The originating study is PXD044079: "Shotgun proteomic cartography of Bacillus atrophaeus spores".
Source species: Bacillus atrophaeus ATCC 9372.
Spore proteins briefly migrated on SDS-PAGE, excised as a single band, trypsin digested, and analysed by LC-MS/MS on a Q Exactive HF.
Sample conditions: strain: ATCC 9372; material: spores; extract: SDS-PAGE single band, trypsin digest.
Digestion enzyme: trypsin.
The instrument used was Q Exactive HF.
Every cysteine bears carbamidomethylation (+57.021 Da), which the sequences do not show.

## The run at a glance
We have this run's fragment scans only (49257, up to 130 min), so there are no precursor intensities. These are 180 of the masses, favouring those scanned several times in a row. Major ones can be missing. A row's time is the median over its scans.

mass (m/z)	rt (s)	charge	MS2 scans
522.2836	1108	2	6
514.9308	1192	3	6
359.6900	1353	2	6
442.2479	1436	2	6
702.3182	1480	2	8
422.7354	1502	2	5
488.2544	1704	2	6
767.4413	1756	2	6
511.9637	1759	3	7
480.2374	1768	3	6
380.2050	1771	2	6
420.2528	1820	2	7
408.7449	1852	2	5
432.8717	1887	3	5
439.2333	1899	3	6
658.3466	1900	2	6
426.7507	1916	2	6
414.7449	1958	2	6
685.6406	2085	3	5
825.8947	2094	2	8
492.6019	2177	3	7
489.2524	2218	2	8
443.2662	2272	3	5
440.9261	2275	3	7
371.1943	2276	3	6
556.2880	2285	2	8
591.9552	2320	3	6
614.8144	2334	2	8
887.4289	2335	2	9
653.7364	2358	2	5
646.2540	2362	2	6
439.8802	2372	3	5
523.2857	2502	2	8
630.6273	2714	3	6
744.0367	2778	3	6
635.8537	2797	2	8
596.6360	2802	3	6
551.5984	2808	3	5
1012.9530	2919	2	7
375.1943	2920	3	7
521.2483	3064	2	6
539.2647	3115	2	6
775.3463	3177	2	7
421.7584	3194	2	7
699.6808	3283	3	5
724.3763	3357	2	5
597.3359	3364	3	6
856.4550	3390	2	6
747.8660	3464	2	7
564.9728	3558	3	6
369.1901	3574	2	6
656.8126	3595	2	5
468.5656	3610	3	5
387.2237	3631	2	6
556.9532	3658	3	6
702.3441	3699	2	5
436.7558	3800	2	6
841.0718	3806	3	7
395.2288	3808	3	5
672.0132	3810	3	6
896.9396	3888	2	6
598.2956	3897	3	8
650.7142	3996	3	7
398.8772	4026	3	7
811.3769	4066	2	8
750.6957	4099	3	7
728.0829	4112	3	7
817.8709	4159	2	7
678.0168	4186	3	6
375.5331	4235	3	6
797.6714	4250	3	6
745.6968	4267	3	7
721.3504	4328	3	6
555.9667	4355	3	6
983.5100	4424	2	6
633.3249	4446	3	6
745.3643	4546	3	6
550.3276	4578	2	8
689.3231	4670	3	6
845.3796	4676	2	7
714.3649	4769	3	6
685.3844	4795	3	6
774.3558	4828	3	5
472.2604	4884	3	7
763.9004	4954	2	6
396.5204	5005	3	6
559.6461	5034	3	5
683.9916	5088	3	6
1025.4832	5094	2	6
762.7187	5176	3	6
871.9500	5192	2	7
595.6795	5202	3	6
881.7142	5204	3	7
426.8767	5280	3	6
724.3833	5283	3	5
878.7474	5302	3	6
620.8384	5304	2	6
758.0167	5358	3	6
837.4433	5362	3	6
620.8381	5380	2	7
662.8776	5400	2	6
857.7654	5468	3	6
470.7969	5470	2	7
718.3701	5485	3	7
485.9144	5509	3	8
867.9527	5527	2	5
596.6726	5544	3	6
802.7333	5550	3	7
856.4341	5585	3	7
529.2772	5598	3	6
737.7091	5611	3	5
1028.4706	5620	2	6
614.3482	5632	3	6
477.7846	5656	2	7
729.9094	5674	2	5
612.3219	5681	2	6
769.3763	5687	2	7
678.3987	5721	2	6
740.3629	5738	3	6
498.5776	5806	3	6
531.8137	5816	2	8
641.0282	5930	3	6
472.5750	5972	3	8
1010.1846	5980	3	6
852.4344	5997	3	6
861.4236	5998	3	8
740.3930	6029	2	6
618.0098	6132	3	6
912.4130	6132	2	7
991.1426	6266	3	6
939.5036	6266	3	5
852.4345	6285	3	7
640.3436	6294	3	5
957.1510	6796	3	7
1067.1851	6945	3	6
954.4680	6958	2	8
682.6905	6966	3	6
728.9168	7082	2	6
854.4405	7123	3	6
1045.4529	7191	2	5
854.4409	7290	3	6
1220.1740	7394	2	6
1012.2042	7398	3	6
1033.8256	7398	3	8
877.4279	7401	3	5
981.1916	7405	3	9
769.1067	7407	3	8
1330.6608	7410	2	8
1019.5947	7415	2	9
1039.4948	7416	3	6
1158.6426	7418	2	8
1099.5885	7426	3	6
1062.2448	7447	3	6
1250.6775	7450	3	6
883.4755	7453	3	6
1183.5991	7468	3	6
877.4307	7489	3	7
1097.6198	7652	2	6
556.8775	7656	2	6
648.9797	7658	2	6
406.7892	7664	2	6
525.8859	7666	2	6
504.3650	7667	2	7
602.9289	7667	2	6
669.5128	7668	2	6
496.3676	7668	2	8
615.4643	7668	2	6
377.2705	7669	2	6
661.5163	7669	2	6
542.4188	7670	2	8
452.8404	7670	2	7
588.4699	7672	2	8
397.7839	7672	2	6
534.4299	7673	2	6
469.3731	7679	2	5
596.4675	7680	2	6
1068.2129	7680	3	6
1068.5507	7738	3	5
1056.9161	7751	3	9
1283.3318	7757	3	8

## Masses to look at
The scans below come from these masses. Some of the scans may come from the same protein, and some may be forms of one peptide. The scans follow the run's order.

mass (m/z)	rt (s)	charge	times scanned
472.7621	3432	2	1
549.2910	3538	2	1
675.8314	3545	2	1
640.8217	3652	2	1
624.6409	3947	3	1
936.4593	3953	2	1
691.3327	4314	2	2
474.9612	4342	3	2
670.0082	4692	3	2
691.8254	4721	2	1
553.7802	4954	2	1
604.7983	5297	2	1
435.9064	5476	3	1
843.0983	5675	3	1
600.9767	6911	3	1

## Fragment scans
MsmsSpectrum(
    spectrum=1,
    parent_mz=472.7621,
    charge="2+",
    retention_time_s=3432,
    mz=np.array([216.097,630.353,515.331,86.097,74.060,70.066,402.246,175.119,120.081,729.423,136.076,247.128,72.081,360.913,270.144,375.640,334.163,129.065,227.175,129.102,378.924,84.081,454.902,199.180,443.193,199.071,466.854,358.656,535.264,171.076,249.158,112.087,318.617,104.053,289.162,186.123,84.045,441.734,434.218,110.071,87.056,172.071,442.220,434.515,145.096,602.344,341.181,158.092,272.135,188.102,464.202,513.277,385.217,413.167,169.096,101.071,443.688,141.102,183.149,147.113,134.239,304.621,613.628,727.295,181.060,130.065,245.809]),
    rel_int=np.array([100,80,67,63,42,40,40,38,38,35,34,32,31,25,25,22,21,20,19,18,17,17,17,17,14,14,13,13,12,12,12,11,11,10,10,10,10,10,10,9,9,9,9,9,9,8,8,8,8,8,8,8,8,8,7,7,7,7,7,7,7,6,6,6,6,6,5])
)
Top hit: TNVDLLNR
Confidence: 0.99
Source protein: Nuclease/nucleotidase/phosphoesterase (BATR1942_14010, A0ABM5M0M4)
Peak identities:
ion	m/z
imm(V)	72.081
a1	74.060
imm(L/I)	86.097
imm(N)	87.056
imm(R-NH3)	112.087
y1-NH3	158.092
y1	175.119
a2	188.102
b2-NH3	199.071
int(LL-CO)	199.180
b2	216.097
int(LL)	227.175
y2-NH3	272.135
y2	289.162
y3-NH3	385.217
y3	402.246
b4-NH3	413.167
y4	515.331
y5	630.353
y6	729.423

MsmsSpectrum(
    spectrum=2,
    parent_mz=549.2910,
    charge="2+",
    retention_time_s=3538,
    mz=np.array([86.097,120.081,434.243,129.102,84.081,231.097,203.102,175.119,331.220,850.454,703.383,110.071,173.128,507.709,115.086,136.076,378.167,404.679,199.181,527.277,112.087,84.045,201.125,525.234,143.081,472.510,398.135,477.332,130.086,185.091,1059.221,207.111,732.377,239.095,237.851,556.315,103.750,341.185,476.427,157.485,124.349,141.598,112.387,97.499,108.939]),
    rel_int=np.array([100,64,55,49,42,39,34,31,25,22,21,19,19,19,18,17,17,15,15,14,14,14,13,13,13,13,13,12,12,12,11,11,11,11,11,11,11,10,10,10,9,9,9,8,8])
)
Top hit: TEFFLERR
Confidence: 0.99
Source protein: 4-deoxy-L-threo-5-hexosulose-uronate ketol-isomerase (kduI, A0ABM5LXV4)
Peak identities:
ion	m/z
imm(E-H2O)	84.045
imm(L/I)	86.097
imm(R-NH3)	112.087
imm(F)	120.081
y1	175.119
a2	203.102
b2	231.097
y2	331.220
b3	378.167
y6(2+)	434.243
b4	525.234
y4-NH3	556.315
y5-NH3	703.383
y6-NH3	850.454

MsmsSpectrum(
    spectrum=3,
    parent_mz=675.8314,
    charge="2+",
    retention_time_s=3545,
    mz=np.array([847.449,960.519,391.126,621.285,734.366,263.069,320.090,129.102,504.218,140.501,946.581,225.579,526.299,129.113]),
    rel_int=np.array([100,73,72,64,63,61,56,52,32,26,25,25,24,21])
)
Top hit: M[+15.9949]DGAIILSDSGQK
Confidence: 0.99
Source protein: DNA integrity scanning protein DisA (disA, A0ABN3ZKN8)
Peak identities:
ion	m/z
y1-H2O	129.102
b2	263.069
b3	320.090
b4	391.126
y6	621.285
y7	734.366
y8	847.449

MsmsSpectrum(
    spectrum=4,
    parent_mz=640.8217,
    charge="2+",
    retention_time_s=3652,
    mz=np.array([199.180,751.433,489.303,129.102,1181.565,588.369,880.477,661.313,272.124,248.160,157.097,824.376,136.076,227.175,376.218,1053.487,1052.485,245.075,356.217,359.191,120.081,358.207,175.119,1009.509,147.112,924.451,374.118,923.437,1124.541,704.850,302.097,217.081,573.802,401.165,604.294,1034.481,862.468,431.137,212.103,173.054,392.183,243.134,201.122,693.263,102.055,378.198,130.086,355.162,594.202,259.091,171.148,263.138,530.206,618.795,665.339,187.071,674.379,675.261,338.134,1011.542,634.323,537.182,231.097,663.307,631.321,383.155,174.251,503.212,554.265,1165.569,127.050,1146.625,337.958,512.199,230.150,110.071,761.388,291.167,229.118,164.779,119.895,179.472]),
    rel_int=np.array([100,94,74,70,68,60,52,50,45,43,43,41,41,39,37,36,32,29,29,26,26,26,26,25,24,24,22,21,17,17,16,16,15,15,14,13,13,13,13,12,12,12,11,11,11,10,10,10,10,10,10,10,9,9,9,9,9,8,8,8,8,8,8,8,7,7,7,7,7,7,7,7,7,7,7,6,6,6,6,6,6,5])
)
Top hit: VGDEEYVLQTK
Confidence: 0.99
Source protein: 4-deoxy-L-threo-5-hexosulose-uronate ketol-isomerase (kduI, A0ABM5LXV4)
Peak identities:
ion	m/z
imm(E)	102.055
a2	129.102
y1-NH3	130.086
imm(Y)	136.076
y1	147.112
b2	157.097
int(GD)	173.054
int(DE-CO)	217.081
y2-H2O	230.150
int(EE-CO)	231.097
int(DE)	245.075
y2	248.160
int(EE)	259.091
int(YV)	263.138
b3	272.124
int(GDE)	302.097
y3-H2O	358.207
y3-NH3	359.191
int(DEE)	374.118
y3	376.218
b4-H2O	383.155
int(EYV)	392.183
b4	401.165
int(GDEE)	431.137
y4	489.303
b5-H2O	512.199
b5	530.206
int(DEEY)	537.182
y9-NH3(2+)	554.265
y5	588.369
b6-H2O	675.261
b6	693.263
y6	751.433
y7-H2O	862.468
y7	880.477
y8	1009.509
y9	1124.541
y10	1181.565
Another precursor seems to contribute: IIEVYGPESSGK [z=2] - b2 227.175, y3 291.167, b3 356.217, y4 378.198, y6 604.294, y7 661.313, y8 824.376, y10 1052.485, y11 1165.569

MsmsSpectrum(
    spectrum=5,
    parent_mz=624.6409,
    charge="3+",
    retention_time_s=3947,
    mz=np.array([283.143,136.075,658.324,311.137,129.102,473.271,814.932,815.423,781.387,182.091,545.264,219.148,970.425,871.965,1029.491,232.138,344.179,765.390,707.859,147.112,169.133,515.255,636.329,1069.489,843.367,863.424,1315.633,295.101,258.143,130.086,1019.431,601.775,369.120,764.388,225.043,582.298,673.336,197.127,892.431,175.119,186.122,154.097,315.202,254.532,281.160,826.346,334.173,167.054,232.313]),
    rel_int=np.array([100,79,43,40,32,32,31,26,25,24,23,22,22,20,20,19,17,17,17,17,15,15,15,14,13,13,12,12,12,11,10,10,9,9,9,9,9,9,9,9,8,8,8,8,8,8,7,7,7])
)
Top hit: FYFVSAGAHQQYPTQK
Confidence: 0.99
Source protein: 4-deoxy-L-threo-5-hexosulose-uronate ketol-isomerase (kduI, A0ABM5LXV4)
Peak identities:
ion	m/z
y1-H2O	129.102
y1-NH3	130.086
imm(Y)	136.075
y1	147.112
y2-NH3	258.143
a2	283.143
b2	311.137
int(FVS)	334.173
y4	473.271
y8(2+)	515.255
y5	636.329
y12(2+)	658.324
y13(2+)	707.859
y6	764.388
y14(2+)	781.387
y8	1029.491
y12	1315.633

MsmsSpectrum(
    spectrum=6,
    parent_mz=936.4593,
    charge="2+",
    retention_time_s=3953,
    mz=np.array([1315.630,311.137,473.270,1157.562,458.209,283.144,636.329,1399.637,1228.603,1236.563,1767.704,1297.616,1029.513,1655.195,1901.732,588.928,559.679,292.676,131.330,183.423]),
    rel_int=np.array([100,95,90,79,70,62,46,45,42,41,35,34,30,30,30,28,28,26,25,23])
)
Same neutral mass as scan 5, in a different charge state and at about the same time. Recurring here: scan 5's b2, y4, y5, y8 and y12.
Top hit: FYFVSAGAHQQYPTQK
Confidence: 0.99
Source protein: 4-deoxy-L-threo-5-hexosulose-uronate ketol-isomerase (kduI, A0ABM5LXV4)
Peak identities:
ion	m/z
a2	283.144
b2	311.137
b3	458.209
y4	473.270
y5	636.329
y8	1029.513
y10	1157.562
y11	1228.603
b11	1236.563
y12-H2O	1297.616
y12	1315.630
b12	1399.637

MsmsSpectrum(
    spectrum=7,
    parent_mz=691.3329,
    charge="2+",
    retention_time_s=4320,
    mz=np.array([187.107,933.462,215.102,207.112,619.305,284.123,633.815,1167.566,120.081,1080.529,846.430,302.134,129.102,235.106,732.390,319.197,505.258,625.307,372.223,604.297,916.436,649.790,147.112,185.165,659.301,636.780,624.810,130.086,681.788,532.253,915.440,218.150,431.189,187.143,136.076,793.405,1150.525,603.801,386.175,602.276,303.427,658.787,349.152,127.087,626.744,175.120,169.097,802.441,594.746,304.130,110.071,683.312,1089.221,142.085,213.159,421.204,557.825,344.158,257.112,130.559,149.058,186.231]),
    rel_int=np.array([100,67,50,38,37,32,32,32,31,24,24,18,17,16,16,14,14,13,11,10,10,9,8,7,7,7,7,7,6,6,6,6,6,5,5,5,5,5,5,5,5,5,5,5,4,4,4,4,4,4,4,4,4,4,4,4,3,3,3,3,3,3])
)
Top hit: DVSFSNLNGETAK
Confidence: 0.99
Source protein: 4-deoxy-L-threo-5-hexosulose-uronate ketol-isomerase (kduI, A0ABM5LXV4)
Peak identities:
ion	m/z
imm(F)	120.081
y1-H2O	129.102
y1-NH3	130.086
y1	147.112
a2	187.107
int(SF-CO)	207.112
b2	215.102
y2	218.150
int(SF)	235.106
b3-H2O	284.123
b3	302.134
y3	319.197
int(FSN)	349.152
int(VSFS)	421.204
b4-H2O	431.189
y5	505.258
y10-NH3(2+)	532.253
y6-NH3	602.276
y6	619.305
y12-H2O(2+)	624.810
y12-NH3(2+)	625.307
y12(2+)	633.815
y7	732.390
y8	846.430
y9-NH3	916.436
y9	933.462
y10	1080.529
y11-NH3	1150.525
y11	1167.566

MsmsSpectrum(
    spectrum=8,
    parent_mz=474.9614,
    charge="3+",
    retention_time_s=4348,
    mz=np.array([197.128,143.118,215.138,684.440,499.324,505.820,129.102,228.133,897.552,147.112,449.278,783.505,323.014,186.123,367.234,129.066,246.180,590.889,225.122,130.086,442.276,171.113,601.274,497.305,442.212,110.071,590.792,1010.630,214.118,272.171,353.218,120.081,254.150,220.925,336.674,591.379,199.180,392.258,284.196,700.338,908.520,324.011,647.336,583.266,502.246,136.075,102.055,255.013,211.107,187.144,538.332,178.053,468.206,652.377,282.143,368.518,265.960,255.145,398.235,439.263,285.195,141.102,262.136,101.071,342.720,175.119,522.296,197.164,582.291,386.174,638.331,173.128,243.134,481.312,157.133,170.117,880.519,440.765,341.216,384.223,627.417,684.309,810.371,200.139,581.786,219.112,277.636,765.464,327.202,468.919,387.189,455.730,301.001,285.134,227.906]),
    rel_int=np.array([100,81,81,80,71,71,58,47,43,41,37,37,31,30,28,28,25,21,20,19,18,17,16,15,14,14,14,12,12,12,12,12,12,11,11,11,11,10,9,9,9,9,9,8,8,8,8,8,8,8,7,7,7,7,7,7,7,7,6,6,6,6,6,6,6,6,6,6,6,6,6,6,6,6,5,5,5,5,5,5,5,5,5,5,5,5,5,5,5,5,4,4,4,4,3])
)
Top hit: EIGIINVGKPGVVK
Confidence: 0.99
Source protein: 4-deoxy-L-threo-5-hexosulose-uronate ketol-isomerase (kduI, A0ABM5LXV4)
Peak identities:
ion	m/z
a1	102.055
y1-H2O	129.102
y1-NH3	130.086
y1	147.112
y3(2+)	173.128
a2	215.138
b2-H2O	225.122
b2	243.134
y2	246.180
int(PGV)	254.150
b3-H2O	282.143
int(IGI)	284.196
int(INV)	327.202
int(IIN)	341.216
y7(2+)	342.720
int(PGVV)	353.218
int(INVG)	384.223
y8(2+)	392.258
y9-NH3(2+)	440.765
y9(2+)	449.278
y10-NH3(2+)	497.305
y5	499.324
y10(2+)	505.820
y6	627.417
y7	684.440
y8	783.505
y9-NH3	880.519
y9	897.552
y10	1010.630

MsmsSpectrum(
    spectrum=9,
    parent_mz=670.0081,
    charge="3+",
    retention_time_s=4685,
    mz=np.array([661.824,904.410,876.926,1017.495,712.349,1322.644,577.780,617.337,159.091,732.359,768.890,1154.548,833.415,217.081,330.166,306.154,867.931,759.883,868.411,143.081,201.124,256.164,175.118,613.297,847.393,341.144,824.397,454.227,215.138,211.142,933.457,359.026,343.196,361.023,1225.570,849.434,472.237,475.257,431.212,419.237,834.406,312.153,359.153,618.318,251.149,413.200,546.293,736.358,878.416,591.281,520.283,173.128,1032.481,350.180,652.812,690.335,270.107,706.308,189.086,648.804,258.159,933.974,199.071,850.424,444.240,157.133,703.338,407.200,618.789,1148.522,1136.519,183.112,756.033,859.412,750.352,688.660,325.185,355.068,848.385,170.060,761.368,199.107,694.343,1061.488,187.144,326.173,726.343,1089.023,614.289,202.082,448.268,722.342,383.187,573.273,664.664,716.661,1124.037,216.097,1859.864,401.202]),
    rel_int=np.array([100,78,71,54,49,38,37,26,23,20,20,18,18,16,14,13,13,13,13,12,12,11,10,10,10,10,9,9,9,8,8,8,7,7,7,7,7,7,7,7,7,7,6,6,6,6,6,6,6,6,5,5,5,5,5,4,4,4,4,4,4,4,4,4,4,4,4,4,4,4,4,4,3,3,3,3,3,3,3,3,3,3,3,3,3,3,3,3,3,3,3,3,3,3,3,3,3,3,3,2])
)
Top hit: AAISELTPAHLGDDAASNVR
Confidence: 0.99
Source protein: 4-deoxy-L-threo-5-hexosulose-uronate ketol-isomerase (kduI, A0ABM5LXV4)
Peak identities:
ion	m/z
b2	143.081
int(IS-CO)	173.128
y1	175.118
int(IS-H2O)	183.112
int(LT-CO)	187.144
int(SE-CO)	189.086
int(SE-H2O)	199.071
int(TP)	199.107
int(IS)	201.124
int(SN)	202.082
int(LT)	215.138
int(SE)	217.081
int(HL)	251.149
b3	256.164
int(PAH)	306.154
int(ISE-H2O)	312.153
b4-H2O	325.185
int(ISE)	330.166
b4	343.196
int(AISE)	401.202
int(TPAH)	407.200
int(PAHL)	419.237
int(SELT)	431.212
a5	444.240
b5-H2O	454.227
b5	472.237
y4	475.257
y5	546.293
y11(2+)	577.780
y12(2+)	613.297
y6	617.337
y13-H2O(2+)	652.812
y13(2+)	661.824
y14-H2O(2+)	703.338
y14(2+)	712.349
y7	732.359
y15-H2O(2+)	759.883
y15(2+)	768.890
y16-H2O(2+)	824.397
y16(2+)	833.415
y8	847.393
b18-NH3(2+)	859.412
y17-NH3(2+)	868.411
y17(2+)	876.926
y9	904.410
y18(2+)	933.457
y10	1017.495
y11	1154.548
y12	1225.570
y13	1322.644

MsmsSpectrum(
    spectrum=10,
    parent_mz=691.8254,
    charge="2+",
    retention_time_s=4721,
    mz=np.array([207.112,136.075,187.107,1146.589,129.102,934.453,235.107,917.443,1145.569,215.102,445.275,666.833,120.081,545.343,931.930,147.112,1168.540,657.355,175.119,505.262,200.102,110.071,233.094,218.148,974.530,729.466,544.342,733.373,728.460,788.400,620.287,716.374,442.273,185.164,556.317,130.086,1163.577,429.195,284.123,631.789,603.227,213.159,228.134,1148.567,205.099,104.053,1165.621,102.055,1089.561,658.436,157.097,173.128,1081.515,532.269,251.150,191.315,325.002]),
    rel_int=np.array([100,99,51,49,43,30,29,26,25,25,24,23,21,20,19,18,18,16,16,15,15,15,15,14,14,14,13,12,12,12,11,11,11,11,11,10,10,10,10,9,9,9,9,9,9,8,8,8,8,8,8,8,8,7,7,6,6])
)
Compared with scan 7, the neutral mass is about 0.98 Da heavier. Shared peaks include scan 7's b2, y1, y2 and y5. Moved by the same mass: that scan's y6 to 620.287, y7 to 733.373, y9 to 934.453, y10 to 1081.515, y11 to 1168.540.
Top hit: DVSFSNLN[+0.9840]GETAK
Confidence: 0.99
Source protein: 4-deoxy-L-threo-5-hexosulose-uronate ketol-isomerase (kduI, A0ABM5LXV4)
Peak identities:
ion	m/z
imm(E)	102.055
imm(F)	120.081
y1-H2O	129.102
y1-NH3	130.086
y1	147.112
a2	187.107
b2	215.102
y2	218.148
b3-H2O	284.123
y5	505.262
y6	620.287
y7	733.373
y9	934.453
y10	1081.515
y11	1168.540

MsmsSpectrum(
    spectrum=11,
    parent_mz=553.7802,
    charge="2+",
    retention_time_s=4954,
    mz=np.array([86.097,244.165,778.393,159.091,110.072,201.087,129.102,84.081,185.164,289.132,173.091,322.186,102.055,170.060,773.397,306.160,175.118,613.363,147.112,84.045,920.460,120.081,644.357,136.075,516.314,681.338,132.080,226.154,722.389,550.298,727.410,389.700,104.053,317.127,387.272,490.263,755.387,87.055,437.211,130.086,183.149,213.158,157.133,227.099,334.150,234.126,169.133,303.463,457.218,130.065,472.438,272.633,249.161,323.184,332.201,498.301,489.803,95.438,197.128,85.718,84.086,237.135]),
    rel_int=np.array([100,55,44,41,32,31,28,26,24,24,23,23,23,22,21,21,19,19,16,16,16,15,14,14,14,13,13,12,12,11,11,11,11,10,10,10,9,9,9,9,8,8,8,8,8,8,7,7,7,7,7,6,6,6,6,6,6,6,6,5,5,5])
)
Top hit: WFEESALPK
Confidence: 0.99
Source protein: Nuclease/nucleotidase/phosphoesterase (BATR1942_14010, A0ABM5M0M4)
Peak identities:
ion	m/z
imm(E-H2O)	84.045
imm(K-NH3)	84.081
imm(L/I)	86.097
imm(E)	102.055
imm(F)	120.081
y1-H2O	129.102
y1-NH3	130.086
y1	147.112
imm(W)	159.091
y2-H2O	226.154
y2	244.165
y5-H2O(2+)	249.161
a2	306.160
b2	334.150
y5-NH3	498.301
y6	644.357
y7-H2O	755.387
y7	773.397
y8	920.460

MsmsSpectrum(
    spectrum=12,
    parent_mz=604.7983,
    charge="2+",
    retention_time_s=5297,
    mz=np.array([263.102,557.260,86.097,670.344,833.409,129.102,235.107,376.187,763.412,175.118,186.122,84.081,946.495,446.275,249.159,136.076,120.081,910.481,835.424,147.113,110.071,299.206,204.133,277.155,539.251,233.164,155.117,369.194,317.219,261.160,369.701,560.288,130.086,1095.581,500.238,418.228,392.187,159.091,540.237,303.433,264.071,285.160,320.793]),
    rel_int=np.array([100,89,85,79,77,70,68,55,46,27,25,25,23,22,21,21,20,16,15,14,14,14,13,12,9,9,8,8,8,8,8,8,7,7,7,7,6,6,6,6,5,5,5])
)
Top hit: DFLYIGMGHR
Confidence: 0.99
Source protein: 4-deoxy-L-threo-5-hexosulose-uronate ketol-isomerase (kduI, A0ABM5LXV4)
Peak identities:
ion	m/z
imm(L/I)	86.097
imm(H)	110.071
imm(F)	120.081
imm(Y)	136.076
y1	175.118
int(FL-CO)	233.164
a2	235.107
int(LY-CO)	249.159
int(FL)	261.160
b2	263.102
int(LY)	277.155
y3	369.194
b3	376.187
y4	500.238
b4	539.251
y5-NH3	540.237
y5	557.260
y6	670.344
y7	833.409
y8	946.495

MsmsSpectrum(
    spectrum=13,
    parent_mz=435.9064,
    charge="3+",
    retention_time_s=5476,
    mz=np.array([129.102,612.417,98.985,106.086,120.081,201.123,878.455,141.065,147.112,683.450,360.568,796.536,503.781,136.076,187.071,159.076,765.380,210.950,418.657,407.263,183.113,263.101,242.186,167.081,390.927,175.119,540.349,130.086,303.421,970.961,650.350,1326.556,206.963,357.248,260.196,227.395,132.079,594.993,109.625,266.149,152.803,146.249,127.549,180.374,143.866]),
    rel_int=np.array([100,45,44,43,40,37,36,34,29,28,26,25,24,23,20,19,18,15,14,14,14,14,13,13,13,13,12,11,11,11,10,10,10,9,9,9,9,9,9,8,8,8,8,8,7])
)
Top hit: ADIKLDAGDFLK
Confidence: 0.99
Source protein: 4-deoxy-L-threo-5-hexosulose-uronate ketol-isomerase (kduI, A0ABM5LXV4)
Peak identities:
ion	m/z
imm(F)	120.081
y1-H2O	129.102
y1-NH3	130.086
y1	147.112
a2	159.076
b2	187.071
y2-H2O	242.186
y2	260.196
y3	407.263
y9(2+)	503.781
y6	650.350
y7	765.380
y8	878.455

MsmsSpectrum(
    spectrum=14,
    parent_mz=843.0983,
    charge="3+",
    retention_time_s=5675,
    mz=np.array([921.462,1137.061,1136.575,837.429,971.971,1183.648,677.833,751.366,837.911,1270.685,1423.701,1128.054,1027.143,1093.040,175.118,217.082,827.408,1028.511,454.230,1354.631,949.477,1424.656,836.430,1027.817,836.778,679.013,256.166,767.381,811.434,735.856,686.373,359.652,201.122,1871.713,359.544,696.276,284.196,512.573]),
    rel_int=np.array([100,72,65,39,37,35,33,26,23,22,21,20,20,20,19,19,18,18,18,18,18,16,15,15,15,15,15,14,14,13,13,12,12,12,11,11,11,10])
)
Relative to scan 9, this peptide measures about 519.27 Da heavier. The peaks in common include scan 9's b3. Shifted by that mass, divided by the ion's charge: that scan's y9 to 1423.701 (y13 here), y11(2+) to 837.429 (y15(2+) here), y13(2+) to 921.462 (y17(2+) here), y14(2+) to 971.971 (y18(2+) here), y15(2+) to 1028.511 (y19(2+) here).
Top hit: AAISELTPAHLGDDAASNVRDLYK
Confidence: 0.90
Source protein: 4-deoxy-L-threo-5-hexosulose-uronate ketol-isomerase (kduI, A0ABM5LXV4)
Peak identities:
ion	m/z
int(IS)	201.122
int(SE)	217.082
b3	256.166
b5-H2O	454.230
b7	686.373
b16(2+)	767.381
y15(2+)	837.429
y17(2+)	921.462
y18(2+)	971.971
y19(2+)	1028.511
y20(2+)	1093.040
y21-NH3(2+)	1128.054
y21(2+)	1136.575
y13	1423.701

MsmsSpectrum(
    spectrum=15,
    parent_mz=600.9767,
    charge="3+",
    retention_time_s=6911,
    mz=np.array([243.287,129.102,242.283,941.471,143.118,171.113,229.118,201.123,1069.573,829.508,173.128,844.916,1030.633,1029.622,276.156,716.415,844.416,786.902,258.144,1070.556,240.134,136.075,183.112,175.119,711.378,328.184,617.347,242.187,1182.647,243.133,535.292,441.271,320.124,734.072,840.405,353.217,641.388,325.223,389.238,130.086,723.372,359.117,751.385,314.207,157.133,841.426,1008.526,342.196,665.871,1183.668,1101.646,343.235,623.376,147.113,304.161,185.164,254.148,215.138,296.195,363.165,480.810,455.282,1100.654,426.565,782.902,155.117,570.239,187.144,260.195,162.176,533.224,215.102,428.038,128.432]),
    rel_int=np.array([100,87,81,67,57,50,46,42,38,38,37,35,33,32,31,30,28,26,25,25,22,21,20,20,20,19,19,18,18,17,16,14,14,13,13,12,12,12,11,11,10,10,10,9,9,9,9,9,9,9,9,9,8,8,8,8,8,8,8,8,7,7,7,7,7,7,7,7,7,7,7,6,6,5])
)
Top hit: LDAGDFLKTEFFLER
Confidence: 0.99
Source protein: 4-deoxy-L-threo-5-hexosulose-uronate ketol-isomerase (kduI, A0ABM5LXV4)
Peak identities:
ion	m/z
y1	175.119
a2	201.123
b2	229.118
y2	304.161
int(GDF)	320.124
int(LKT-H2O)	325.223
int(LKT)	343.235
int(DAGD)	359.117
y8(2+)	535.292
y5	711.378
y12(2+)	751.385
y13(2+)	786.902
y14(2+)	844.416
y14(2+) M+1	844.916
y7	941.471
y8	1069.573
y9	1182.647

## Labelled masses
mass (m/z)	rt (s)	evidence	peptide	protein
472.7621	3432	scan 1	TNVDLLNR	Nuclease/nucleotidase/phosphoesterase (A0ABM5M0M4)
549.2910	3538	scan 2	TEFFLERR	kduI
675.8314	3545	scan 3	M[+15.9949]DGAIILSDSGQK	disA
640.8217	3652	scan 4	VGDEEYVLQTK	kduI
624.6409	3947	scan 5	FYFVSAGAHQQYPTQK	kduI
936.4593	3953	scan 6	FYFVSAGAHQQYPTQK	kduI
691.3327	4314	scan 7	DVSFSNLNGETAK	kduI
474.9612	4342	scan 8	EIGIINVGKPGVVK	kduI
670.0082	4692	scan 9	AAISELTPAHLGDDAASNVR	kduI
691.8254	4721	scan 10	DVSFSNLN[+0.9840]GETAK	kduI
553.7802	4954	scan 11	WFEESALPK	Nuclease/nucleotidase/phosphoesterase (A0ABM5M0M4)
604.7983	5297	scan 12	DFLYIGMGHR	kduI
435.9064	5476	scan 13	ADIKLDAGDFLK	kduI
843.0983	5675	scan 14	AAISELTPAHLGDDAASNVRDLYK	kduI
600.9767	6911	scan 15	LDAGDFLKTEFFLER	kduI

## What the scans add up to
- Scans 1 and 11: 2 peptides of Nuclease/nucleotidase/phosphoesterase (BATR1942_14010, A0ABM5M0M4). These scans cover residues 64-71 and 292-300 of its 462 residues.
- Scans 2, 4, 5, 6, 7, 8, 9, 10, 12, 13, 14 and 15: 10 peptides of 4-deoxy-L-threo-5-hexosulose-uronate ketol-isomerase (kduI, A0ABM5LXV4). These scans cover residues 55-162 of its 275 residues.